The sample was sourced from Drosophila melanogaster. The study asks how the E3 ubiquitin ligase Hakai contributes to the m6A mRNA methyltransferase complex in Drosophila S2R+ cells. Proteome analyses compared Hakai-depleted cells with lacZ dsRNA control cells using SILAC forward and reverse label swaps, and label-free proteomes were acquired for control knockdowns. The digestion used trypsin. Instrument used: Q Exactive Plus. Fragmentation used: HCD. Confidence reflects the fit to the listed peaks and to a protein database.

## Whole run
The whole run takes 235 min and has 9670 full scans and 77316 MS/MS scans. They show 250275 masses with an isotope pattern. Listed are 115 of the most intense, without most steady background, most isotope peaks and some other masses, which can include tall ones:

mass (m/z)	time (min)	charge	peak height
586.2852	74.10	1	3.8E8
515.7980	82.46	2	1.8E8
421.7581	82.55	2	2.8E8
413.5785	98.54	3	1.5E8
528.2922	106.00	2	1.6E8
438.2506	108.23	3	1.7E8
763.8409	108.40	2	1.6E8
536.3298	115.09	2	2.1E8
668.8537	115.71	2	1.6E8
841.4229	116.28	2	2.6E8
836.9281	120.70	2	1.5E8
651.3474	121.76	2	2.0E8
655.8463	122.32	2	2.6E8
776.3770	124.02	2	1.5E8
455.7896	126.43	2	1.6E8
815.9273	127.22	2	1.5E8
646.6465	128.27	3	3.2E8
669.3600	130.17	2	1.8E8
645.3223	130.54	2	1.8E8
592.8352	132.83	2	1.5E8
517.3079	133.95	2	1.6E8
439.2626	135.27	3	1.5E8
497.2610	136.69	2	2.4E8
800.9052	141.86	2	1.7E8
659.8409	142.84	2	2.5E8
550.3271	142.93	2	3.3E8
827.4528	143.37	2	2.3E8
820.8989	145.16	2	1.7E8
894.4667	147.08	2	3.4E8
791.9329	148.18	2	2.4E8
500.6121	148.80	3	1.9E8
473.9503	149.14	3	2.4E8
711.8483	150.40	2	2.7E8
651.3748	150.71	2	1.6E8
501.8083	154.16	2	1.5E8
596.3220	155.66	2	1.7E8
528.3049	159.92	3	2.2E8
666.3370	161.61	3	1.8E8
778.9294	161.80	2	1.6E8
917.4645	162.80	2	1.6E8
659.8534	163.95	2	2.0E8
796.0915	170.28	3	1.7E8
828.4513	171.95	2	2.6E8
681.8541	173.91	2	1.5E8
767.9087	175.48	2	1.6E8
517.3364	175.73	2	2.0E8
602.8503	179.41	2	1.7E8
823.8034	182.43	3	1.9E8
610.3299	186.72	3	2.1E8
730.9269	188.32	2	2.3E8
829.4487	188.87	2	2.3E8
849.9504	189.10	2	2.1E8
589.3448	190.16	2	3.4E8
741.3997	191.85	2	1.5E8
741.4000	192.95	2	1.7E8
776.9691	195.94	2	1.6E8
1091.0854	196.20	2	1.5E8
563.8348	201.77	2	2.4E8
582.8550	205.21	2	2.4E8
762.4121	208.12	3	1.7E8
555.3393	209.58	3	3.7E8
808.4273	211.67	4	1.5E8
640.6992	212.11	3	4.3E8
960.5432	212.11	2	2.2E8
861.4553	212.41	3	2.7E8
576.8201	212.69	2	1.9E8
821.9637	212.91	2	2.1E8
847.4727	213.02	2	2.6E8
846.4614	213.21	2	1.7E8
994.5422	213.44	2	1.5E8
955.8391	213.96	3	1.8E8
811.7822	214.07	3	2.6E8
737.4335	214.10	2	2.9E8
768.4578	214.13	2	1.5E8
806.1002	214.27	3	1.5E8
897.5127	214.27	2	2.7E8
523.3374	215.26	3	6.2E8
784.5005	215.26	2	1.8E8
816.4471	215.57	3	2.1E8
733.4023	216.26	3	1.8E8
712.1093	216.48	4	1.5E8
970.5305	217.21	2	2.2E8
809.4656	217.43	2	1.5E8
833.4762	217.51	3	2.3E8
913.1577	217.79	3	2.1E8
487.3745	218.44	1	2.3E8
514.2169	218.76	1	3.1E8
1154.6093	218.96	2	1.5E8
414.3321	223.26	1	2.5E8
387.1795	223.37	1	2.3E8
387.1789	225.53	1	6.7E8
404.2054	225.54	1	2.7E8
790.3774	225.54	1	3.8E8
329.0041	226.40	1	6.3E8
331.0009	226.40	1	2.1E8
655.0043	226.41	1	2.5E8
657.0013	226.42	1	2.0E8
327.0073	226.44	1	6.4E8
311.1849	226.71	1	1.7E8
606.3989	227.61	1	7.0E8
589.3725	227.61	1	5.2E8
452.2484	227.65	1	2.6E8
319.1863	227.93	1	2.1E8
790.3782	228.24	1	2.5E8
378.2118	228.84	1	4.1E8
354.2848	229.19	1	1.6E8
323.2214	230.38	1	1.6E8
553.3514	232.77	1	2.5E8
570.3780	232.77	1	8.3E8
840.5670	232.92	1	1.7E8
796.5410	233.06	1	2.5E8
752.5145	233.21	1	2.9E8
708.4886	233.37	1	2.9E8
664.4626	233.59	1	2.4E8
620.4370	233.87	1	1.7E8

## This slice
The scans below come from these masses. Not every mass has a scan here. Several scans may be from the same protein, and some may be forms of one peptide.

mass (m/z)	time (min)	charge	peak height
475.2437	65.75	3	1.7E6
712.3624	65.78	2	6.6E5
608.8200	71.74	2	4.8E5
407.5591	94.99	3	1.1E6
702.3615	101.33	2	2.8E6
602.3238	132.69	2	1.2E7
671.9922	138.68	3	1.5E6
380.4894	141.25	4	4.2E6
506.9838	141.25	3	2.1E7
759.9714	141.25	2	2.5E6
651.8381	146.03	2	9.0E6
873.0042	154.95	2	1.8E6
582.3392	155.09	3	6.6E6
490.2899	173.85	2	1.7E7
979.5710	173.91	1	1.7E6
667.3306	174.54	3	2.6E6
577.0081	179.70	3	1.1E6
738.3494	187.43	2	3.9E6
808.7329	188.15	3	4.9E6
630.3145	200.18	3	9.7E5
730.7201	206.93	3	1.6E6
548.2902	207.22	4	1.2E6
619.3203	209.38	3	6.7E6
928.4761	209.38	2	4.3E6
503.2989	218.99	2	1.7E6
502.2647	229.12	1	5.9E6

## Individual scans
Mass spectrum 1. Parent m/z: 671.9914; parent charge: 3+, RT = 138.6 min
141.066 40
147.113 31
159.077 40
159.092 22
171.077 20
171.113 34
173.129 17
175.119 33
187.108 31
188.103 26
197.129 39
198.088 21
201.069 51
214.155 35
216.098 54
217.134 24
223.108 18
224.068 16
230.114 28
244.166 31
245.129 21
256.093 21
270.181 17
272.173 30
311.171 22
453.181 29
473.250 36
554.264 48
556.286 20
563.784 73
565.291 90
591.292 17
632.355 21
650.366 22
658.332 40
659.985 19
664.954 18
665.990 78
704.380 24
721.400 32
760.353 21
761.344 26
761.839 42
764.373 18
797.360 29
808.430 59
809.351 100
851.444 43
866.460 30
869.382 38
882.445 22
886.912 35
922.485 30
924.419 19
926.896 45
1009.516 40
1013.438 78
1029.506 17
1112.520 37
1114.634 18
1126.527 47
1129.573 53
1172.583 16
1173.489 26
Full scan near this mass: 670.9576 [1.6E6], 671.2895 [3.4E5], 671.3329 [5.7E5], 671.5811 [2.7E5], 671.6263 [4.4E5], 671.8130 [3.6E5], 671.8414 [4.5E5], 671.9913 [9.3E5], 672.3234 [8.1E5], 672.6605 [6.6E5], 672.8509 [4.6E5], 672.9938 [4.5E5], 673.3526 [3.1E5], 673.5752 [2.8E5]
Rank 1: QLC[+125.0477]QTWPSHSAGVAFTR
Confidence in the match: firm, 99%
Next best: none close
From: LD21943p (CG13372, Q9I7Z8)
Annotation: y1 = 175.119, y6 = 650.366, y7 = 721.400, y8 = 808.430, y9++ = 473.250, y11 = 1129.573, y11++ = 565.291, y12++ = 658.332, y15++ = 886.912, y6-H2O = 632.355, y7-NH3 = 704.380, y11-H2O++ = 556.286, y14-NH3++ = 764.373, b3-NH3 = 453.181, a2 = 214.155, parent-H2O+++ = 665.990, SAG-H2O internal = 198.088, SAG internal = 216.098, imm(W) = 159.092
Probable co-eluting peptide: VAYSAFLM[+15.9949]ATPR (2+, m/z 671.84): b2 = 171.113, y2 = 272.173, y5 = 591.292, y7 = 851.444, y8 = 922.485, y9 = 1009.516, y10 = 1172.583

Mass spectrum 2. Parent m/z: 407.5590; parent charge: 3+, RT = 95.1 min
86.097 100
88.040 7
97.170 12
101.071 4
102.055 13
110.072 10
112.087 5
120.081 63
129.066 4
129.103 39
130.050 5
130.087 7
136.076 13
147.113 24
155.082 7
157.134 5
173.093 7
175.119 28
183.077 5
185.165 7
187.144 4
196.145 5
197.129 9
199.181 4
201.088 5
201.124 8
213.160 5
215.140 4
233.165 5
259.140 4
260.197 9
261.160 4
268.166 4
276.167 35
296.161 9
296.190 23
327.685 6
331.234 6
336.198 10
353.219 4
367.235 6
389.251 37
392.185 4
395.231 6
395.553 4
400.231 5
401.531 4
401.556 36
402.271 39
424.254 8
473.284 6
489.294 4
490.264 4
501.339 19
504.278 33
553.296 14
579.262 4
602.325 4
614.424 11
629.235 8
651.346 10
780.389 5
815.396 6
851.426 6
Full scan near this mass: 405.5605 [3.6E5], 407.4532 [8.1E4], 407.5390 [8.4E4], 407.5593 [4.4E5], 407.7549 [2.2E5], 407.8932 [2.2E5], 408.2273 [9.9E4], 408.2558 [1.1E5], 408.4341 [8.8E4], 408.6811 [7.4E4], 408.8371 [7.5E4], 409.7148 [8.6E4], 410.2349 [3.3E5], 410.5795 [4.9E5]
Rank 1: QIKAEFDITR
Confidence in the match: firm, 99%
Next best: none close
From: LD21943p (CG13372, Q9I7Z8)
Annotation: y1 = 175.119, y2 = 276.167, y3 = 389.251, y4 = 504.278, y5 = 651.346, y6 = 780.389, y7 = 851.426, y8++ = 490.264, y2-NH3 = 259.140, b3-NH3 = 353.219, b4-NH3 = 424.254, b5-NH3 = 553.296, b7-NH3 = 815.396, a1 = 101.071, parent-H2O+++ = 401.556, IT-CO internal = 187.144, IT-H2O internal = 197.129, IT internal = 215.140, imm(L/I) = 86.097, imm(D) = 88.040, imm(E) = 102.055, imm(R-NH3) = 112.087, imm(F) = 120.081
Probable co-eluting peptide: EALVAALK (2+, m/z 407.76): y1 = 147.113, b2 = 201.088, y2 = 260.197, y3 = 331.234, y4 = 402.271, y5 = 501.339, y6 = 614.424

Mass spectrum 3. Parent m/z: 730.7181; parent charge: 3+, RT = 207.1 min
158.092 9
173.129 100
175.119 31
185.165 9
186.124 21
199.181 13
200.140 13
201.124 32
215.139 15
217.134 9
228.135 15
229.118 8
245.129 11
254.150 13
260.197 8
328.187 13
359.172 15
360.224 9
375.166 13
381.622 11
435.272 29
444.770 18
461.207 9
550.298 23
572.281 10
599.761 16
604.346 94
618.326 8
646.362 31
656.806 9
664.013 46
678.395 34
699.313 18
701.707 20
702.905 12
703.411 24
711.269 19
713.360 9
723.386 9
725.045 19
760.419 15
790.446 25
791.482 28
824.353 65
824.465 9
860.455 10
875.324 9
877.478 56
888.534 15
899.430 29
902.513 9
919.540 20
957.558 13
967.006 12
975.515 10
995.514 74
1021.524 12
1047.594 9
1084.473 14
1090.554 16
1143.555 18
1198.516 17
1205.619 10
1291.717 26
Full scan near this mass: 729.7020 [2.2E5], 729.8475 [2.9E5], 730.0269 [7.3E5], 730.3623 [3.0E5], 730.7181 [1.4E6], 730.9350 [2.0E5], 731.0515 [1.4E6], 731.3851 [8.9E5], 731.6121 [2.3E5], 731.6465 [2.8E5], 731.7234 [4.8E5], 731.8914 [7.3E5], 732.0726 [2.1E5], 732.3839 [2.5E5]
Rank 1: SLGGC[+125.0477]KDLPFQQLKDFLR
Confidence in the match: firm, 99%
Next best: none close
From: LD21943p (CG13372, Q9I7Z8)
Annotation: y1 = 175.119, y3 = 435.272, y4 = 550.298, y5 = 678.395, y6 = 791.482, y7 = 919.540, y8 = 1047.594, y10 = 1291.717, y10++ = 646.362, y11++ = 702.905, y12++ = 760.419, y13++ = 824.465, y15++ = 967.006, y16++ = 995.514, y16+++ = 664.013, y17+++ = 701.707, b2 = 201.124, b8 = 899.430, b10 = 1143.555, b10++ = 572.281, y1-NH3 = 158.092, y7-NH3 = 902.513, a2 = 173.129, parent-NH3+++ = 725.045, PF-CO internal = 217.134, LGG internal = 228.135, DL internal = 229.118, PF internal = 245.129

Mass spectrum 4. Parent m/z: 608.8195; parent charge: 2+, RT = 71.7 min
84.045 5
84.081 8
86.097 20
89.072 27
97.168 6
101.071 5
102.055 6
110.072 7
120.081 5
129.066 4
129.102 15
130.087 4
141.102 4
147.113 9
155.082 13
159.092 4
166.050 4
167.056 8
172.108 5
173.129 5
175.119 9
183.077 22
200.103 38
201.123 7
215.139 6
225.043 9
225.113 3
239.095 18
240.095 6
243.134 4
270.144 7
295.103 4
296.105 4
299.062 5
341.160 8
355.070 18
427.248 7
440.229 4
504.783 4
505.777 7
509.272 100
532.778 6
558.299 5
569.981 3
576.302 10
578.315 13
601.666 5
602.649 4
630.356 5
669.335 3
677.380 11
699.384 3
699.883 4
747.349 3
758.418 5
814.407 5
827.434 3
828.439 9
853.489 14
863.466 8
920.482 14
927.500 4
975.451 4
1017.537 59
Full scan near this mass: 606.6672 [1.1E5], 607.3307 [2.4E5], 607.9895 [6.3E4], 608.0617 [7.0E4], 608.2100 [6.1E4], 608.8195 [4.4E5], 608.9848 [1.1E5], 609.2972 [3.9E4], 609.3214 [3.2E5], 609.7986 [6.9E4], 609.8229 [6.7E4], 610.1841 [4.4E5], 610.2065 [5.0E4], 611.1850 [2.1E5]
Rank 1: AQPGWVTQTTK
Confidence in the match: firm, 99%
Next best: none close
From: LD21943p (CG13372, Q9I7Z8)
Annotation: y1 = 147.113, y5 = 578.315, y6 = 677.380, y7 = 863.466, y8 = 920.482, y9 = 1017.537, y9++ = 509.272, b2 = 200.103, y1-H2O = 129.102, y1-NH3 = 130.087, b2-NH3 = 183.077, a2 = 172.108, PG internal = 155.082, VT-CO internal = 173.129, VT internal = 201.123, PGW internal = 341.160, PGWV internal = 440.229, PGWVTQ internal = 669.335, imm(Q-NH3) = 84.045, imm(K-NH3) = 84.081, imm(Q) = 101.071, imm(W) = 159.092

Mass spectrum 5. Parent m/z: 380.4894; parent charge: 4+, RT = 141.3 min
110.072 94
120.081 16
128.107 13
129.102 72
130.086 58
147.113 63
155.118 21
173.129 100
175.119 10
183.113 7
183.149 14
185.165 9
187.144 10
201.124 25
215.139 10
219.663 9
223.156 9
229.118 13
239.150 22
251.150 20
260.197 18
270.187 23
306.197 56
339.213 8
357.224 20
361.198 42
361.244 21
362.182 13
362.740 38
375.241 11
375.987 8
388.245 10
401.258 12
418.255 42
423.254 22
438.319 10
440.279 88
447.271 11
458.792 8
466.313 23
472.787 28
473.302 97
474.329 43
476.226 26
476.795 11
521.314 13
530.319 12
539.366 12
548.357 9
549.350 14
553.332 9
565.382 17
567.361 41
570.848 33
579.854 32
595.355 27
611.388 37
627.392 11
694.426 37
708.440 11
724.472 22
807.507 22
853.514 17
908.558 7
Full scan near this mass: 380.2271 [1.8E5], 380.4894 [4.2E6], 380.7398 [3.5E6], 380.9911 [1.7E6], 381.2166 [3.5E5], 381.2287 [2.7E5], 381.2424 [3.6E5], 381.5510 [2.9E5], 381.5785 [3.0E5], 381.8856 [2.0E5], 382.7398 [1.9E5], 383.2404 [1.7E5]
Rank 1: TVRPLVELHLTLK
Confidence in the match: firm, 99%
Next best: none close
From: LD21943p (CG13372, Q9I7Z8)
Annotation: y1 = 147.113, y2 = 260.197, y3 = 361.244, y4 = 474.329, y5 = 611.388, y5++ = 306.197, y6 = 724.472, y6++ = 362.740, y7 = 853.514, y8++ = 476.795, y10+++ = 388.245, y11+++ = 440.279, y12+++ = 473.302, b2 = 201.124, b3 = 357.224, b5 = 567.361, b8 = 908.558, b10++ = 579.854, y1-H2O = 129.102, y1-NH3 = 130.086, y7-H2O++ = 418.255, b2-H2O = 183.113, b3-H2O = 339.213, b5-H2O = 549.350, b10-H2O++ = 570.848, a2 = 173.129, a5 = 539.366, parent-H2O++++ = 375.987, LT-CO internal = 187.144, LT internal = 215.139, LH-CO internal = 223.156, VE internal = 229.118, LH internal = 251.150, VRPL internal = 466.313, imm(H) = 110.072

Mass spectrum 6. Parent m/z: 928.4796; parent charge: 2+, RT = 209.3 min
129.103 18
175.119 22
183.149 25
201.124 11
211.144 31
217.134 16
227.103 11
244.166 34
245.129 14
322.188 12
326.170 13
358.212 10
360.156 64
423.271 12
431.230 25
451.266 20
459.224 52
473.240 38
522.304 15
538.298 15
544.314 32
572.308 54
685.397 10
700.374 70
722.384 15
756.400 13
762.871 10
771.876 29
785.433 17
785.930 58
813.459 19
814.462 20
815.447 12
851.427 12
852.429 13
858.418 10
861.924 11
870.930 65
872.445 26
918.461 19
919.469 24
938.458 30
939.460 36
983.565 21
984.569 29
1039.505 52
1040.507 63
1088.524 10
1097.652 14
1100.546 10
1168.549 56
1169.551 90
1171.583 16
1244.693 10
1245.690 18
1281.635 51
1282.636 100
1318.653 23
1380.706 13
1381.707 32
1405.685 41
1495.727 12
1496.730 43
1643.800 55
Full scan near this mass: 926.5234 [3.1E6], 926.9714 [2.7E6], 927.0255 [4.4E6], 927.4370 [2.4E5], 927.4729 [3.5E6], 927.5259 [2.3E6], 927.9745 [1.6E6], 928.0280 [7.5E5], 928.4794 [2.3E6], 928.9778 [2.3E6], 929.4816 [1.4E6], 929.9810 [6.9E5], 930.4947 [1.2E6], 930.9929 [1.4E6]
Rank 1: SLLHSFAELLEEDQPK
Confidence in the match: good, 90%
Next best: none close
From: LD21943p (CG13372, Q9I7Z8)
Annotation: y2 = 244.166, y7 = 858.418, y9 = 1100.546, y10 = 1171.583, y11 = 1318.653, y12 = 1405.685, y13++ = 771.876, b2 = 201.124, b4 = 451.266, b5 = 538.298, b7 = 756.400, y1-H2O = 129.103, y13-H2O++ = 762.871, a4 = 423.271, parent-H2O++ = 919.469
Probable co-eluting peptide: IPFDVLETSEAETVFR (2+, m/z 926.97): y1 = 175.119, b2 = 211.144, y2 = 322.188, b3 = 358.212, b4 = 473.240, y4 = 522.304, b5 = 572.308, b6 = 685.397, y6 = 722.384, y7 = 851.427, y8 = 938.458, y9 = 1039.505, y10 = 1168.549, y11 = 1281.635, y12 = 1380.706, y13 = 1495.727

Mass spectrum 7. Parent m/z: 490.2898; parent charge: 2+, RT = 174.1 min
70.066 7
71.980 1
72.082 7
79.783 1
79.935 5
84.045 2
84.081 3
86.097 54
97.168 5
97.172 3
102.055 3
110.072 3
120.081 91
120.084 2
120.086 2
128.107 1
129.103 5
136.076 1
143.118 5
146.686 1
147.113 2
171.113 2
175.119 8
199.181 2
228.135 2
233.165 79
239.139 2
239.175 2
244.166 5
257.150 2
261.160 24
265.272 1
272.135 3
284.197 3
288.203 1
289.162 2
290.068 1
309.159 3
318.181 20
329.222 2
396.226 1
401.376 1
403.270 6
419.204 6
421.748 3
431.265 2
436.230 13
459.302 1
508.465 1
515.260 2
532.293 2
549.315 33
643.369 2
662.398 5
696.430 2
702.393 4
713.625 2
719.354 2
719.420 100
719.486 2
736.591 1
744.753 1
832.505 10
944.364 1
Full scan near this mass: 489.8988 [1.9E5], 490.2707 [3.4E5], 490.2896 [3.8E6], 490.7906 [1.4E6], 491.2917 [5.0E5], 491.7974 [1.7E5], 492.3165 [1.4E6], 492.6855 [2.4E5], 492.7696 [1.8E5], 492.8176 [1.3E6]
Rank 1: FLGIIFNR
Confidence in the match: firm, 99%
Next best: none close
From: LD21943p (CG13372, Q9I7Z8)
Annotation: y1 = 175.119, y2 = 289.162, y3 = 436.230, y4 = 549.315, y5 = 662.398, y6 = 719.420, y7 = 832.505, b2 = 261.160, b3 = 318.181, b4 = 431.265, y2-NH3 = 272.135, y3-NH3 = 419.204, y4-NH3 = 532.293, y6-NH3 = 702.393, a2 = 233.165, a4 = 403.270, LG-CO internal = 143.118, LG internal = 171.113, LGI internal = 284.197, imm(L/I) = 86.097, imm(F) = 120.081

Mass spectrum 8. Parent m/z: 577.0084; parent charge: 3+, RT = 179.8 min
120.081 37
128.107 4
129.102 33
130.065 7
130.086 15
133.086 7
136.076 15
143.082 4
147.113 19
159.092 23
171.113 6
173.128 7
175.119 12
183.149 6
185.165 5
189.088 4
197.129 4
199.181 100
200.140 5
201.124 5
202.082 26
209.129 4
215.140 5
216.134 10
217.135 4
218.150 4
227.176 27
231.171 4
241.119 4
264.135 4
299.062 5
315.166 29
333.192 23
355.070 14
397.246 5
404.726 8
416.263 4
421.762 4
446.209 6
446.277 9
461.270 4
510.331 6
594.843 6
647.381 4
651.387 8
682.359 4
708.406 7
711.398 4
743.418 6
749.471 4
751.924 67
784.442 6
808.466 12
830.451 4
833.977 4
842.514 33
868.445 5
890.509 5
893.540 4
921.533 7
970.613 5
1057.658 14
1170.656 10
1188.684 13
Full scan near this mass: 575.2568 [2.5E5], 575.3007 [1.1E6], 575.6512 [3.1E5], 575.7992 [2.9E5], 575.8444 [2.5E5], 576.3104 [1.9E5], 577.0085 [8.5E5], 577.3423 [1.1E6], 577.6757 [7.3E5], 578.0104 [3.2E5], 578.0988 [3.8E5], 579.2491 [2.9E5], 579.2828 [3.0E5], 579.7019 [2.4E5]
Rank 1: LISNLMSKPSLVIWK
Confidence in the match: firm, 99%
Next best: none close
From: LD21943p (CG13372, Q9I7Z8)
Annotation: y1 = 147.113, y2 = 333.192, y3 = 446.277, y7 = 842.514, y7++ = 421.762, y8 = 970.613, y10 = 1188.684, y10++ = 594.843, y11++ = 651.387, y12++ = 708.406, y13++ = 751.924, y14++ = 808.466, b2 = 227.176, y1-H2O = 129.102, y1-NH3 = 130.086, y13-NH3++ = 743.418, a2 = 199.181, IS-CO internal = 173.128, IS internal = 201.124, SN internal = 202.082, SK internal = 216.134, ISN internal = 315.166, PSLV internal = 397.246, SNLM internal = 446.209, PSLVI internal = 510.331, imm(W) = 159.092

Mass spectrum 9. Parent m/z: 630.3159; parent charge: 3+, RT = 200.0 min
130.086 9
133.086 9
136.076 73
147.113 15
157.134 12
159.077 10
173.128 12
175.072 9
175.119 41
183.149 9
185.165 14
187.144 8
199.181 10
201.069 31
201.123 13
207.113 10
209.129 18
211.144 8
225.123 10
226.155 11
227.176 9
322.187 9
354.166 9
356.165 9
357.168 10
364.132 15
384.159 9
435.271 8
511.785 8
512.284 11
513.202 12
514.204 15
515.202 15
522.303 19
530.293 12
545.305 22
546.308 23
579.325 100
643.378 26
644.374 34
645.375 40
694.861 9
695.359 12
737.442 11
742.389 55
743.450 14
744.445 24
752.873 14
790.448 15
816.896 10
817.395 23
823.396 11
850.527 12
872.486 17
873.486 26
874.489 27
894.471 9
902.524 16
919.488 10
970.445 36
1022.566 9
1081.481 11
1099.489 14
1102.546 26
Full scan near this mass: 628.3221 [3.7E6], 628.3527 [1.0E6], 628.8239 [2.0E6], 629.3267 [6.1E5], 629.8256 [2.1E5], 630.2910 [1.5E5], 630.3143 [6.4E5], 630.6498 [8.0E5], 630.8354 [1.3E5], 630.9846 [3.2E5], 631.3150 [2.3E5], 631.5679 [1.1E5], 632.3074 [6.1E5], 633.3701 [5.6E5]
Rank 1: SSNKLLFEC[+125.0477]YGSLFR
Confidence in the match: firm, 99%
Next best: none close
From: LD21943p (CG13372, Q9I7Z8)
Annotation: y1 = 175.119, y2 = 322.187, y3 = 435.271, y4 = 522.303, y5 = 579.325, y6 = 742.389, y7 = 970.445, y8 = 1099.489, b2 = 175.072, b5 = 530.293, b6 = 643.378, b7 = 790.448, b8 = 919.488, y8-H2O = 1081.481, b5-H2O = 512.284, imm(Y) = 136.076

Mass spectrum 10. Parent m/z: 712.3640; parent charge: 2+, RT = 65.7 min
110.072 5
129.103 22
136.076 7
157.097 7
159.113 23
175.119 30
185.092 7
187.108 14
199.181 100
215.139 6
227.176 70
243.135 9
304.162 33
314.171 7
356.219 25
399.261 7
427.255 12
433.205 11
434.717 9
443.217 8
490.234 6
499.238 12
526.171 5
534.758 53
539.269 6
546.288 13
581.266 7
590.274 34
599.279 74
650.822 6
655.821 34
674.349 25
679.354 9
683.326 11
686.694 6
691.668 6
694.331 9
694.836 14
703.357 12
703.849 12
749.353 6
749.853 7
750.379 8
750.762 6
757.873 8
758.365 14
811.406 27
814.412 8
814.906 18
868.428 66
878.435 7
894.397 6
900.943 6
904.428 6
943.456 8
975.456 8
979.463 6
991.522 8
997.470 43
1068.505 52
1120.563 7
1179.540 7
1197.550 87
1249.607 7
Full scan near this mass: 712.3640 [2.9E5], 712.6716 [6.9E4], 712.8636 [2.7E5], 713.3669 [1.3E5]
Rank 1: IIEAEGHQLEER
Confidence in the match: firm, 99%
Next best: none close
From: LD21943p (CG13372, Q9I7Z8)
Annotation: y1 = 175.119, y2 = 304.162, y3 = 433.205, y4 = 546.288, y5 = 674.349, y6 = 811.406, y7 = 868.428, y7++ = 434.717, y8 = 997.470, y8++ = 499.238, y9 = 1068.505, y9++ = 534.758, y10 = 1197.550, y10++ = 599.279, y11++ = 655.821, b2 = 227.176, b3 = 356.219, b4 = 427.255, b7 = 750.379, b8 = 878.435, b9 = 991.522, b10 = 1120.563, b11 = 1249.607, y8-H2O = 979.463, y8-H2O++ = 490.234, y10-H2O = 1179.540, y10-H2O++ = 590.274, a2 = 199.181, a4 = 399.261, parent-H2O++ = 703.357, parent-NH3++ = 703.849, IE-CO internal = 215.139, IE internal = 243.135, IEA internal = 314.171, IEAE internal = 443.217, imm(H) = 110.072

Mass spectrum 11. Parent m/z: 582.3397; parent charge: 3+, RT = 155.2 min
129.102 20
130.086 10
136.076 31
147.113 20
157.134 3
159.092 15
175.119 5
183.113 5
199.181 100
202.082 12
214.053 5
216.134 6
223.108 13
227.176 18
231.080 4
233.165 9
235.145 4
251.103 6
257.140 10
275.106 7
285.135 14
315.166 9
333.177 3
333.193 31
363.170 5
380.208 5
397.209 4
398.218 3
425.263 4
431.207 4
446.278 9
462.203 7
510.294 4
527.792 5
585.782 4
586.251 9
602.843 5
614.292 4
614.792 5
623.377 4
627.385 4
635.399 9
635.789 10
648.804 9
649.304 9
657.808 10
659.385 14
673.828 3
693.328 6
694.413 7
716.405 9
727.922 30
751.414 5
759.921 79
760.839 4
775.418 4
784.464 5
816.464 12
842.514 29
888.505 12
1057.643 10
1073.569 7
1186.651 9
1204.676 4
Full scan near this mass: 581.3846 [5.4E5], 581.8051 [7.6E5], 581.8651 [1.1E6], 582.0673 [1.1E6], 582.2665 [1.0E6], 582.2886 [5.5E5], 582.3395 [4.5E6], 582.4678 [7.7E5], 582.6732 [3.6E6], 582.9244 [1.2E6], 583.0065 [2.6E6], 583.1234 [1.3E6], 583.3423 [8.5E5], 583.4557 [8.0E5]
Relative to scan 8, this peptide measures about 15.99 Da heavier. Shared peaks include scan 8's b2, y1, y2, y3 and y7. Shifted by that mass, divided by the ion's charge: that scan's y10 to 1204.676, y10++ to 602.843, y11++ to 659.385, y12++ to 716.405, y13++ to 759.921.
Rank 1: LISNLM[+15.9949]SKPSLVIWK
Confidence in the match: firm, 99%
Next best: none close
From: LD21943p (CG13372, Q9I7Z8)
Annotation: y1 = 147.113, y2 = 333.193, y3 = 446.278, y7 = 842.514, y9 = 1057.643, y10 = 1204.676, y10++ = 602.843, y11++ = 659.385, y12++ = 716.405, y13++ = 759.921, y14++ = 816.464, b2 = 227.176, y1-H2O = 129.102, y1-NH3 = 130.086, y11-CH4SO++ = 627.385, y13-CH4SO++ = 727.922, y13-NH3++ = 751.414, y14-CH4SO++ = 784.464, a2 = 199.181, SN internal = 202.082, SK internal = 216.134, ISN internal = 315.166, M[+15.9949]SK internal = 363.170, SNLM[+15.9949] internal = 462.203, imm(W) = 159.092

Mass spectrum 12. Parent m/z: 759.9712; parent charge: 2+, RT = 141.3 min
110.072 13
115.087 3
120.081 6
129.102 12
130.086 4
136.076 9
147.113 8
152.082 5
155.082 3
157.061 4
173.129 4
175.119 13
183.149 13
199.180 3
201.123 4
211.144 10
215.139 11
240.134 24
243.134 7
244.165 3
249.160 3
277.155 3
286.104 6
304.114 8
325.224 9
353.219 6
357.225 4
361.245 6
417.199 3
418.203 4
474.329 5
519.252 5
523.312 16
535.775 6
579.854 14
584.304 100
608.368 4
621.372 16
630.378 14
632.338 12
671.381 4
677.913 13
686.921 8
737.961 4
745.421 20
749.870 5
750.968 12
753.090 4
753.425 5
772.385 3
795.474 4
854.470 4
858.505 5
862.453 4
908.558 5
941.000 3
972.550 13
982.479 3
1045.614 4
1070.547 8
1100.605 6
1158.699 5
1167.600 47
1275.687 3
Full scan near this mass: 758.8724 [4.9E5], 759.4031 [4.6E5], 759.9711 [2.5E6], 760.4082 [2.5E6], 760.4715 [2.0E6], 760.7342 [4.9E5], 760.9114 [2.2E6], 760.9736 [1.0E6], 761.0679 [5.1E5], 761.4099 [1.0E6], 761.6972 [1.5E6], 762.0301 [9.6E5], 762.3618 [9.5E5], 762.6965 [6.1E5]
The same neutral mass as scan 5, at another charge and at about the same time. Recurring here: that scan's b2, b3, b8, b10++, y1, y3 and y4.
Rank 1: TVRPLVELHLTLK
Confidence in the match: firm, 99%
Next best: none close
From: LD21943p (CG13372, Q9I7Z8)
Annotation: y1 = 147.113, y3 = 361.245, y4 = 474.329, b2 = 201.123, b3 = 357.225, b7 = 795.474, b8 = 908.558, b9 = 1045.614, b9++ = 523.312, b10 = 1158.699, b10++ = 579.854, b11++ = 630.378, b12++ = 686.921, y1-H2O = 129.102, y1-NH3 = 130.086, b11-H2O++ = 621.372, b12-H2O++ = 677.913, a2 = 173.129, parent-H2O++ = 750.968, imm(H) = 110.072
Probable co-eluting peptide: SSELQNIILTNER (2+, m/z 758.90): y1 = 175.119, b3 = 304.114, b4 = 417.199, y3 = 418.203, y4 = 519.252, y5 = 632.338, y6 = 745.421, b7 = 772.385, y7 = 858.505, y8 = 972.550, y9 = 1100.605

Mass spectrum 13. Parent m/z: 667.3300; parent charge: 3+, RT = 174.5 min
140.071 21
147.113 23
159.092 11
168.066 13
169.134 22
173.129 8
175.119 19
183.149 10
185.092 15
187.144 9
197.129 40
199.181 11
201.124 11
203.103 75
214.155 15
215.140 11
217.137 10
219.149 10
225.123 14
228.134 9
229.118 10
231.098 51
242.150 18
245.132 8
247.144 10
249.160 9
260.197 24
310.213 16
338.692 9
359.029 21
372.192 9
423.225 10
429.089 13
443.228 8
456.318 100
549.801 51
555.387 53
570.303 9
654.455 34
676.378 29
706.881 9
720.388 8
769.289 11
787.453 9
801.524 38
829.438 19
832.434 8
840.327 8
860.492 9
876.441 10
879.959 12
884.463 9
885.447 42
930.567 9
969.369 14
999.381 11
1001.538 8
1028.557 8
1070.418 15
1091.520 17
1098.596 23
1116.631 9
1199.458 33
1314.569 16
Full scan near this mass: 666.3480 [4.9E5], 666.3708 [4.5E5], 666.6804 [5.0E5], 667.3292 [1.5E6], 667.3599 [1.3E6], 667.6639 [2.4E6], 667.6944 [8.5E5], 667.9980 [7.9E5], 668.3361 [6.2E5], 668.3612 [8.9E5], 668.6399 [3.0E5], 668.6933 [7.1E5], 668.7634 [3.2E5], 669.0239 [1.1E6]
Rank 1: TESQDHWDAEFVVPVIK
Confidence in the match: firm, 99%
Next best: none close
From: LD21943p (CG13372, Q9I7Z8)
Annotation: y1 = 147.113, y2 = 260.197, y4 = 456.318, y5 = 555.387, y6 = 654.455, y7 = 801.524, y8 = 930.567, y10 = 1116.631, y12++ = 720.388, y15++ = 885.447, b2 = 231.098, b8 = 999.381, b9 = 1070.418, b10 = 1199.458, y15-H2O++ = 876.441, a2 = 203.103, VP-CO internal = 169.134, VP internal = 197.129, FV-CO internal = 219.149, FV internal = 247.144, PVI internal = 310.213, imm(W) = 159.092

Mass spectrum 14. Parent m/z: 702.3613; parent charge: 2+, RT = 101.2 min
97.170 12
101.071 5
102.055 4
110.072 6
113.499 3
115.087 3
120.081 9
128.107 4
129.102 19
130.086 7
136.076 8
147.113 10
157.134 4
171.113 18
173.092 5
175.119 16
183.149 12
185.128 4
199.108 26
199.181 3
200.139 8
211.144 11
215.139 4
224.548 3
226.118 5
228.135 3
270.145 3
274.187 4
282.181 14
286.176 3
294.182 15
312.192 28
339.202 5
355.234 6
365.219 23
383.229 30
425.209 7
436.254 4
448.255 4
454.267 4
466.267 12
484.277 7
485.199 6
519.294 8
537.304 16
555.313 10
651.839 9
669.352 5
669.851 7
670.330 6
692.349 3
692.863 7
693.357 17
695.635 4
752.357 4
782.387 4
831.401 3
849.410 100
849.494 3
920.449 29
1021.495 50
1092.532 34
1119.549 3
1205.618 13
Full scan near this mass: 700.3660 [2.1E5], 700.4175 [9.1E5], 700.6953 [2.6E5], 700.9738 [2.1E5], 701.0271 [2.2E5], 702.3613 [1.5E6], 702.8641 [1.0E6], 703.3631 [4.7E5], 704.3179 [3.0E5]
Rank 1: TPLATAPSANDAFK
Confidence in the match: firm, 99%
Next best: none close
From: LD21943p (CG13372, Q9I7Z8)
Annotation: y1 = 147.113, y2 = 294.182, y3 = 365.219, y7 = 752.357, y8 = 849.410, y8++ = 425.209, y9 = 920.449, y10 = 1021.495, y11 = 1092.532, y12 = 1205.618, y13++ = 651.839, b2 = 199.108, b3 = 312.192, b4 = 383.229, b5 = 484.277, b6 = 555.313, y1-H2O = 129.102, y1-NH3 = 130.086, y8-H2O = 831.401, b5-H2O = 466.267, b6-H2O = 537.304, a2 = 171.113, a4 = 355.234, parent-H2O++ = 693.357, LA-CO internal = 157.134, AT internal = 173.092, PL-CO internal = 183.149, LA internal = 185.128, PL internal = 211.144, TAP internal = 270.145, PLA internal = 282.181, LAT internal = 286.176, PLATA internal = 454.267, PSAND internal = 485.199, imm(F) = 120.081

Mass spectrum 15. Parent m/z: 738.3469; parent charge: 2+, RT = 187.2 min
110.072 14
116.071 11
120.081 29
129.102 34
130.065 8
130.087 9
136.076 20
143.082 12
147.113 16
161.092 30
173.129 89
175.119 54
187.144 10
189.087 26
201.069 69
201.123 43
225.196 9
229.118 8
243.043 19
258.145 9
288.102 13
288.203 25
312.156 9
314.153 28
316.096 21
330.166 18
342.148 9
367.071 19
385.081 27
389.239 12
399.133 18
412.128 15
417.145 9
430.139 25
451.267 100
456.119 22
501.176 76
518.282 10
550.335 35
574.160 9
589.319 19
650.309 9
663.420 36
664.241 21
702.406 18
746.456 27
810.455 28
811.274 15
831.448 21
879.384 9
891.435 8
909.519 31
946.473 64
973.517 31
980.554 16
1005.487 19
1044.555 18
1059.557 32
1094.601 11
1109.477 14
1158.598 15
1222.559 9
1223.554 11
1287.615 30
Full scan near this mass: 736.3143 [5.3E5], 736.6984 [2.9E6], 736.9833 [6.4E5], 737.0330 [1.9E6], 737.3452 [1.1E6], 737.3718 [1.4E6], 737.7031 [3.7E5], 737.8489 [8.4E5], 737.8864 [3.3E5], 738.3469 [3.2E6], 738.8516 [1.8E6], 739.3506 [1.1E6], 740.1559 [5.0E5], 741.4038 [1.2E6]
Rank 1: TSC[+125.0477]LDELAELEK
Confidence in the match: firm, 99%
Next best: none close
From: LD21943p (CG13372, Q9I7Z8)
Annotation: y1 = 147.113, y3 = 389.239, y4 = 518.282, y5 = 589.319, y6 = 702.406, y7 = 831.448, y8 = 946.473, y9 = 1059.557, y10 = 1287.615, b2 = 189.087, b3 = 417.145, y1-H2O = 129.102, y1-NH3 = 130.087, y2-H2O = 258.145, b3-H2O = 399.133, a2 = 161.092

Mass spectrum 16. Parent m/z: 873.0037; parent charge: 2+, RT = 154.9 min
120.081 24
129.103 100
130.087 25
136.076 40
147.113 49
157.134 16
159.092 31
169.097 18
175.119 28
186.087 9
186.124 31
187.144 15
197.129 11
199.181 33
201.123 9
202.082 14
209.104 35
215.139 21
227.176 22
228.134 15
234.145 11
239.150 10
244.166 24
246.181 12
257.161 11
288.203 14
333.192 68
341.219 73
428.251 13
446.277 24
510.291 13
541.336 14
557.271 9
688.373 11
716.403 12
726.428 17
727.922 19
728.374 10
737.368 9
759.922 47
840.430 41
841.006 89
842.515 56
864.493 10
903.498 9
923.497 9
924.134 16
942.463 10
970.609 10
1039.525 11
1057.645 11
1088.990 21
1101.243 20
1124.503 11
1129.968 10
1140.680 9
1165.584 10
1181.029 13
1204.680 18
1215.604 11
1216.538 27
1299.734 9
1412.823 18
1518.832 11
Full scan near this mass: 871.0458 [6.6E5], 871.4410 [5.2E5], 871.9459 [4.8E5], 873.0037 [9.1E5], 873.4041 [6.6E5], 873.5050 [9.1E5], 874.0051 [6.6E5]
Same neutral mass as scan 11, in a different charge state and at about the same time. Shared peaks include that scan's y1, y2, y3, y7, y9, y10, y12++ and y13++.
Rank 1: LISNLM[+15.9949]SKPSLVIWK
Confidence in the match: firm, 99%
Next best: none close
From: LD21943p (CG13372, Q9I7Z8)
Annotation: y1 = 147.113, y2 = 333.192, y3 = 446.277, y7 = 842.515, y8 = 970.609, y9 = 1057.645, y10 = 1204.680, y12++ = 716.403, y13 = 1518.832, y13++ = 759.922, b2 = 227.176, b4 = 428.251, b5 = 541.336, b6 = 688.373, b8 = 903.498, b12 = 1299.734, b13 = 1412.823, y1-H2O = 129.103, y1-NH3 = 130.087, y10-CH4SO = 1140.680, y13-CH4SO++ = 727.922, a2 = 199.181, parent-CH4SO++ = 841.006, parent-NH3++ = 864.493, imm(W) = 159.092

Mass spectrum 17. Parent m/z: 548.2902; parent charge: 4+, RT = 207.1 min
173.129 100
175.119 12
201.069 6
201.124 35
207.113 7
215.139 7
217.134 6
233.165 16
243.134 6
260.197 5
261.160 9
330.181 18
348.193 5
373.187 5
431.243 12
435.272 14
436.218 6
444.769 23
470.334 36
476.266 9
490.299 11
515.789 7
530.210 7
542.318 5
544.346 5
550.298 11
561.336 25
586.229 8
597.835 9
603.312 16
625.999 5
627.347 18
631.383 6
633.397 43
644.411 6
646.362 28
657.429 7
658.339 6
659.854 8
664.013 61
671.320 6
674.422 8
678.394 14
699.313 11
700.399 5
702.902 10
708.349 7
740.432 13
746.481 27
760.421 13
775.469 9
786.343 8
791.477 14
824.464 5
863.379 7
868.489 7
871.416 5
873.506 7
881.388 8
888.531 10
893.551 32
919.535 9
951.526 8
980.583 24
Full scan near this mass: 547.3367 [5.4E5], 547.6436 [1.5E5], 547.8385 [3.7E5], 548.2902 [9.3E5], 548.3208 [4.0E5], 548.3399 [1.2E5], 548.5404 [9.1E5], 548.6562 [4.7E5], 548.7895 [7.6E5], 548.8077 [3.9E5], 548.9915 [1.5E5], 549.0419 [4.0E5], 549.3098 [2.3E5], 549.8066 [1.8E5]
Same neutral mass as scan 3, in a different charge state and at about the same time. Recurring here: scan 3's y5, y6, y7, y10++, y11++, y12++, y13++ and y16+++.
Rank 1: SLGGC[+125.0477]KDLPFQQLKDFLR
Confidence in the match: firm, 99%
Next best: none close
From: LD21943p (CG13372, Q9I7Z8)
Annotation: y1 = 175.119, y3 = 435.272, y4 = 550.298, y5 = 678.394, y6 = 791.477, y7 = 919.535, y9++ = 597.835, y10++ = 646.362, y10+++ = 431.243, y11++ = 702.902, y12++ = 760.421, y13++ = 824.464, y14+++ = 625.999, y16+++ = 664.013, b2 = 201.124, b6 = 671.320, b7 = 786.343, y8-NH3++ = 515.789, a2 = 173.129, FL-CO internal = 233.165, FL internal = 261.160, PFQ internal = 373.187
Probable co-eluting peptide: LSFLYPLLK (2+, m/z 547.34): y2 = 260.197, b3 = 348.193, y4 = 470.334, y5 = 633.397, y6 = 746.481, y7 = 893.551, y8 = 980.583

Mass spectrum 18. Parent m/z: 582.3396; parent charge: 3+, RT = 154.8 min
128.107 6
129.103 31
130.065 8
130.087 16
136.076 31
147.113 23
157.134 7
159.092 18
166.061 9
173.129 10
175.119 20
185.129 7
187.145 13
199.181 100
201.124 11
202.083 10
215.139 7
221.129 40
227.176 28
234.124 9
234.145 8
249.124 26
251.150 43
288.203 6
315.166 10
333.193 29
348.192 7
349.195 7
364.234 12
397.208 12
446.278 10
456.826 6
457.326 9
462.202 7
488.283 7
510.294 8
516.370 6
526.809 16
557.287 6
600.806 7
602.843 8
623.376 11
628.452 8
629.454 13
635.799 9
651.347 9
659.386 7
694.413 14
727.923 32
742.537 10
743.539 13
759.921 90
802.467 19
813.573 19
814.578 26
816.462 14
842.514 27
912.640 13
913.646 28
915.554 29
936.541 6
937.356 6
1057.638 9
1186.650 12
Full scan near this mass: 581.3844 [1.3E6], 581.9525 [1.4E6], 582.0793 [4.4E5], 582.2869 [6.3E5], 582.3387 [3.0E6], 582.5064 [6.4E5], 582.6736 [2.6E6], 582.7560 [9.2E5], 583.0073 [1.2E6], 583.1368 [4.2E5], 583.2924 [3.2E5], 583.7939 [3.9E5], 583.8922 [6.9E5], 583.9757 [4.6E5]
Same precursor as scan 11 and at about the same time. Shared peaks include scan 11's y2, y3, y7, y9, y10++, y11++, y13++ and y14++.
Rank 1: LISNLM[+15.9949]SKPSLVIWK
Confidence in the match: firm, 99%
Next best: none close
From: LD21943p (CG13372, Q9I7Z8)
Annotation: y1 = 147.113, y2 = 333.193, y3 = 446.278, y7 = 842.514, y9 = 1057.638, y10++ = 602.843, y11++ = 659.386, y13++ = 759.921, y14++ = 816.462, b2 = 227.176, y1-H2O = 129.103, y1-NH3 = 130.087, y13-CH4SO++ = 727.923, a2 = 199.181, ISN internal = 315.166, SNLM[+15.9949] internal = 462.202, imm(W) = 159.092

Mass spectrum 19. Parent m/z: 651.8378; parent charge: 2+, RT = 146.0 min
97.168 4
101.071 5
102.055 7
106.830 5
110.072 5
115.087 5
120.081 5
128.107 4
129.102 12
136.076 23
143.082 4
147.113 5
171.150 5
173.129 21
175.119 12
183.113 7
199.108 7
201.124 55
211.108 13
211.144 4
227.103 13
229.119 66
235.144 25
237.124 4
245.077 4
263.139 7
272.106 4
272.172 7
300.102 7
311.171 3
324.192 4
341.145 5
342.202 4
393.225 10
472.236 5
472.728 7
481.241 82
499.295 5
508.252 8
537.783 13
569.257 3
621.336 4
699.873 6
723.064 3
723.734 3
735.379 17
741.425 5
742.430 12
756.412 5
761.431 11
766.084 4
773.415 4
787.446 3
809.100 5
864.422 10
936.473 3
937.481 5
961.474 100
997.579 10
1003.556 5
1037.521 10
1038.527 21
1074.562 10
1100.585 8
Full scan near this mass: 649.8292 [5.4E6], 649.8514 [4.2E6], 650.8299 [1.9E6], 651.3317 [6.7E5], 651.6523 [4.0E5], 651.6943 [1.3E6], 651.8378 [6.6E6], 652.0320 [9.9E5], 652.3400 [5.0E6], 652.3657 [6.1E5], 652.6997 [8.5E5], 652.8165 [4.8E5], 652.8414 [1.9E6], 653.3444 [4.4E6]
Rank 1: EVLPENLDFAR
Confidence in the match: firm, 99%
Next best: none close
From: LD21943p (CG13372, Q9I7Z8)
Annotation: y1 = 175.119, y3 = 393.225, y4 = 508.252, y5 = 621.336, y5++ = 311.171, y6 = 735.379, y7 = 864.422, y8 = 961.474, y8++ = 481.241, y9 = 1074.562, y9++ = 537.783, b2 = 229.119, b3 = 342.202, y8-H2O++ = 472.236, y8-NH3++ = 472.728, b2-H2O = 211.108, b3-H2O = 324.192, a1 = 102.055, a2 = 201.124, PE-CO internal = 199.108, LP internal = 211.144, PE internal = 227.103, PEN internal = 341.145, PENLD internal = 569.257, imm(F) = 120.081

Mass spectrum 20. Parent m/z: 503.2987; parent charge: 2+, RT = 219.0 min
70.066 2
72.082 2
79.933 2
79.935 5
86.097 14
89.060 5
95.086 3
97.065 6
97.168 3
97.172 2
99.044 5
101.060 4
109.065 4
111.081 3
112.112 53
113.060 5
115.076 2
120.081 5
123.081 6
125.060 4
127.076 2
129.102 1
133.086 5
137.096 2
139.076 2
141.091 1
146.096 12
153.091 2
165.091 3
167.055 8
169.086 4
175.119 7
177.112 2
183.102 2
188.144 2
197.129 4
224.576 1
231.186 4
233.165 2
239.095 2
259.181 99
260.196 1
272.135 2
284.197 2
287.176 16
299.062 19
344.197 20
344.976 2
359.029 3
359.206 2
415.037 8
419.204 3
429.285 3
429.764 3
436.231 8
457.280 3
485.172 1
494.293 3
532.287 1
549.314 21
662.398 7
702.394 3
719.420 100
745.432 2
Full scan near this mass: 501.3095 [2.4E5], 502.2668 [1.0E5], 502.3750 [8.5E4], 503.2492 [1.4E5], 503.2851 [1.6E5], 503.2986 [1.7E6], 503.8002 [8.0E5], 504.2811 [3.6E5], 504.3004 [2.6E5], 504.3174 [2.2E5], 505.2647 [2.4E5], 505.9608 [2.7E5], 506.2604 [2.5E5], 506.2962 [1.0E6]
Compared with scan 7, the neutral mass is about 26.02 Da heavier. The peaks in common include that scan's y1, y3, y4, y5 and y6. Shifted by that mass: scan 7's b2 to 287.176, b3 to 344.197, b4 to 457.280.
Rank 1: [+26.0157]-FLGIIFNR
Confidence in the match: fair, 70%
Next best: none close
From: LD21943p (CG13372, Q9I7Z8), if the peptide is right
Annotation: y1 = 175.119, y3 = 436.231, y4 = 549.314, y5 = 662.398, y6 = 719.420, b2 = 287.176, b3 = 344.197, b4 = 457.280, y2-NH3 = 272.135, y3-NH3 = 419.204, y4-NH3 = 532.287, y6-NH3 = 702.394, a1 = 146.096, a2 = 259.181, a4 = 429.285, parent-H2O++ = 494.293, LGI internal = 284.197, imm(L/I) = 86.097, imm(F) = 120.081

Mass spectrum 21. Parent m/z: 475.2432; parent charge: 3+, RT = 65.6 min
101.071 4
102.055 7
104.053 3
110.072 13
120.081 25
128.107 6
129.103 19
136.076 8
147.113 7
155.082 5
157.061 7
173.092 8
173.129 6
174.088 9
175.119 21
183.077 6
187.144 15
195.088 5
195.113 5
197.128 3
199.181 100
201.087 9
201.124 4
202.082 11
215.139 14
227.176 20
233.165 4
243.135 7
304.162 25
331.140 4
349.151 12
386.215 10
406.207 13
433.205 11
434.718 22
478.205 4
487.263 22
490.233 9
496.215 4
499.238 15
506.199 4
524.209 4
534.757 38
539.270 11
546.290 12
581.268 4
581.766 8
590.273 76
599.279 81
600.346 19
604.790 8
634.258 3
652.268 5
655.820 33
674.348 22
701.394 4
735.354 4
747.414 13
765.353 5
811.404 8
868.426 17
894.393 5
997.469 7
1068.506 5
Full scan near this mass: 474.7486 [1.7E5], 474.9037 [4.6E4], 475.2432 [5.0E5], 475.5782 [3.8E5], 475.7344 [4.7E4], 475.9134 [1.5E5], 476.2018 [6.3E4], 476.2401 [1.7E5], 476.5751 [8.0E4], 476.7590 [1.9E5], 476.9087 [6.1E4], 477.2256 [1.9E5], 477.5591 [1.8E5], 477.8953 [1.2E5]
Same neutral mass as scan 10, in a different charge state and at about the same time. Recurring here: that scan's y7, y7++, y8, y8++, y9, y9++, y10++ and y11++.
Rank 1: IIEAEGHQLEER
Confidence in the match: firm, 99%
Next best: none close
From: LD21943p (CG13372, Q9I7Z8)
Annotation: y1 = 175.119, y2 = 304.162, y3 = 433.205, y4 = 546.290, y5 = 674.348, y6 = 811.404, y6++ = 406.207, y7 = 868.426, y7++ = 434.718, y8 = 997.469, y8++ = 499.238, y9 = 1068.506, y9++ = 534.757, y10++ = 599.279, y11++ = 655.820, b2 = 227.176, y8-H2O++ = 490.233, y10-H2O++ = 590.273, b9-H2O++ = 487.263, a2 = 199.181, EA-CO internal = 173.092, EA-H2O internal = 183.077, GH internal = 195.088, EA internal = 201.087, IE-CO internal = 215.139, IE internal = 243.135, imm(Q) = 101.071, imm(E) = 102.055, imm(H) = 110.072

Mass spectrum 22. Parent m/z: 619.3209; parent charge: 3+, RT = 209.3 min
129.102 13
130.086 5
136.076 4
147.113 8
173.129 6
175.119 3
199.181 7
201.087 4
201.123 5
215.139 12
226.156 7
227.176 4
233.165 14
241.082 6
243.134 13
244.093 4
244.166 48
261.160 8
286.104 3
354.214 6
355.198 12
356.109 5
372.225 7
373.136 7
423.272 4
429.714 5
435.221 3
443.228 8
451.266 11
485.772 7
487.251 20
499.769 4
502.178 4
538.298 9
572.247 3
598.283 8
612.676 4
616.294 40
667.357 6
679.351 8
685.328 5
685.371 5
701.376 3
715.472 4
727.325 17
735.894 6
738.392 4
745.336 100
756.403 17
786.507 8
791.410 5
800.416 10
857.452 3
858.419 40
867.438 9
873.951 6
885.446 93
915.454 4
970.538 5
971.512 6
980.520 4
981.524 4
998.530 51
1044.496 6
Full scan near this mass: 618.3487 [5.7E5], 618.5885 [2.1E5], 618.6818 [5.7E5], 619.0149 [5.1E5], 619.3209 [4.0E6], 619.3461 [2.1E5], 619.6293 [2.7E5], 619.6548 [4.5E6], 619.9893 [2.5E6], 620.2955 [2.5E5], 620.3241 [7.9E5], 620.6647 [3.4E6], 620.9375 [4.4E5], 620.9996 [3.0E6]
The same neutral mass as scan 6, in a different charge state and at about the same time. Shared peaks include that scan's b2, b4, b5, b7, y2 and y7.
Rank 1: SLLHSFAELLEEDQPK
Confidence in the match: firm, 99%
Next best: none close
From: LD21943p (CG13372, Q9I7Z8)
Annotation: y1 = 147.113, y2 = 244.166, y3 = 372.225, y4 = 487.251, y5 = 616.294, y6 = 745.336, y7 = 858.419, y7++ = 429.714, y8 = 971.512, b2 = 201.123, b4 = 451.266, b5 = 538.298, b6 = 685.371, b7 = 756.403, b8 = 885.446, b8++ = 443.228, b9 = 998.530, b9++ = 499.769, y1-H2O = 129.102, y1-NH3 = 130.086, y2-H2O = 226.156, y3-H2O = 354.214, y3-NH3 = 355.198, y5-H2O = 598.283, y6-H2O = 727.325, b6-H2O = 667.357, b7-H2O = 738.392, b8-H2O = 867.438, b9-H2O = 980.520, a2 = 173.129, a4 = 423.272, a8 = 857.452, a9 = 970.538, LL-CO internal = 199.181, AE internal = 201.087, EL-CO internal = 215.139, LL internal = 227.176, EL internal = 243.134, DQ internal = 244.093, EDQ internal = 373.136, EEDQ internal = 502.178, b9-H2O M+1 = 981.524

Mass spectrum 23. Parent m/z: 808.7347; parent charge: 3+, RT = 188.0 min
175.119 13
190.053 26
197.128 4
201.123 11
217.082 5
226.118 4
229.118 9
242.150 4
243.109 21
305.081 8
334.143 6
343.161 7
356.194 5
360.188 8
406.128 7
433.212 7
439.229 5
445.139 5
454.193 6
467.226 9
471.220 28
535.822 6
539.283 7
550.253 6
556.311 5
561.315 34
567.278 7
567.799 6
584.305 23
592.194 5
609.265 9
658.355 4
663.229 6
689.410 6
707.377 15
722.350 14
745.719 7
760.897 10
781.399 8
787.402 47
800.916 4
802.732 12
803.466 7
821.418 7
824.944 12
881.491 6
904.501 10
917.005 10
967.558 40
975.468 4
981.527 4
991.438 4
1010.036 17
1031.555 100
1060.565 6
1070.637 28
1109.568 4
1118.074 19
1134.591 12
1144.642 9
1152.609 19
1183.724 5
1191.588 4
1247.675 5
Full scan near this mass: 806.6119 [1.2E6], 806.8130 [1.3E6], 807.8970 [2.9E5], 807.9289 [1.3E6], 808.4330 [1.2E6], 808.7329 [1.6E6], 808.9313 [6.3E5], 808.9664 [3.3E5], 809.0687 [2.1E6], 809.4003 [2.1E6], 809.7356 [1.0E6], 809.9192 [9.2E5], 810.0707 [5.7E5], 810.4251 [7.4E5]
Rank 1: [+42.0106]-M[+15.9949]DTGEALKSWLTETNKPFAAR
Confidence in the match: firm, 99%
Next best: none close
From: LD21943p (CG13372, Q9I7Z8)
Annotation: y1 = 175.119, y5 = 561.315, y6 = 689.410, y8 = 904.501, y10 = 1134.591, y10++ = 567.799, y11 = 1247.675, y13++ = 760.897, y14++ = 824.944, y15++ = 881.491, y16++ = 917.005, y17++ = 981.527, y18++ = 1010.036, y19++ = 1060.565, y19+++ = 707.377, y20++ = 1118.074, y20+++ = 745.719, b1 = 190.053, b2 = 305.081, b3 = 406.128, b5 = 592.194, b6 = 663.229, b9 = 991.438, y20-NH3++ = 1109.568, b4-H2O = 445.139, parent-CH4SO+++ = 787.402, parent-H2O+++ = 802.732
Probable co-eluting peptide: DLNQLPLVLSEAM[+15.9949]R (2+, m/z 807.93): b2 = 229.118, b3 = 343.161, b4 = 471.220, b5 = 584.305, y5 = 609.265, y6 = 722.350, y7 = 821.418, y9 = 1031.555, y10 = 1144.642

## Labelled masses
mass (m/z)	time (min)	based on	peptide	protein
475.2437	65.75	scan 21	IIEAEGHQLEER	LD21943p (Q9I7Z8)
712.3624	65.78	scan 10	IIEAEGHQLEER	LD21943p (Q9I7Z8)
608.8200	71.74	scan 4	AQPGWVTQTTK	LD21943p (Q9I7Z8)
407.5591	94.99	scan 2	QIKAEFDITR	LD21943p (Q9I7Z8)
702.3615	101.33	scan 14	TPLATAPSANDAFK	LD21943p (Q9I7Z8)
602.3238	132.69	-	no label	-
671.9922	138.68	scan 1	QLC[+125.0477]QTWPSHSAGVAFTR	LD21943p (Q9I7Z8)
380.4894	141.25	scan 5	TVRPLVELHLTLK	LD21943p (Q9I7Z8)
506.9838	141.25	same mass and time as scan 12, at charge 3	TVRPLVELHLTLK	LD21943p (Q9I7Z8)
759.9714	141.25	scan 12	TVRPLVELHLTLK	LD21943p (Q9I7Z8)
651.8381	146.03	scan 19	EVLPENLDFAR	LD21943p (Q9I7Z8)
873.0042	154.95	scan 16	LISNLM[+15.9949]SKPSLVIWK	LD21943p (Q9I7Z8)
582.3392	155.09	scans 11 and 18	LISNLM[+15.9949]SKPSLVIWK	LD21943p (Q9I7Z8)
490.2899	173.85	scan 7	FLGIIFNR	LD21943p (Q9I7Z8)
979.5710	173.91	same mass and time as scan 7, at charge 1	FLGIIFNR	LD21943p (Q9I7Z8)
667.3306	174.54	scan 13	TESQDHWDAEFVVPVIK	LD21943p (Q9I7Z8)
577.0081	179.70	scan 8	LISNLMSKPSLVIWK	LD21943p (Q9I7Z8)
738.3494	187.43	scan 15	TSC[+125.0477]LDELAELEK	LD21943p (Q9I7Z8)
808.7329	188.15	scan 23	[+42.0106]-M[+15.9949]DTGEALKSWLTETNKPFAAR	LD21943p (Q9I7Z8)
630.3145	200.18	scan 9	SSNKLLFEC[+125.0477]YGSLFR	LD21943p (Q9I7Z8)
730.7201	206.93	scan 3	SLGGC[+125.0477]KDLPFQQLKDFLR	LD21943p (Q9I7Z8)
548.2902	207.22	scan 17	SLGGC[+125.0477]KDLPFQQLKDFLR	LD21943p (Q9I7Z8)
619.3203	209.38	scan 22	SLLHSFAELLEEDQPK	LD21943p (Q9I7Z8)
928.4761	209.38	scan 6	SLLHSFAELLEEDQPK	LD21943p (Q9I7Z8)
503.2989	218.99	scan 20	[+26.0157]-FLGIIFNR (uncertain)	LD21943p (Q9I7Z8), if the peptide is right
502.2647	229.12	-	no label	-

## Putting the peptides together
- Scans 1, 2, 3, 4, 5, 6, 7, 8, 9, 10, 11, 12, 13, 14, 15, 16, 17, 18, 19, 21, 22 and 23: 15 peptides of LD21943p (CG13372, Q9I7Z8). These scans cover residues 1-21, 50-67, 70-80, 120-134, 150-166, 189-223 and 413-505 of its 1377 residues. Scan 20 may belong here too.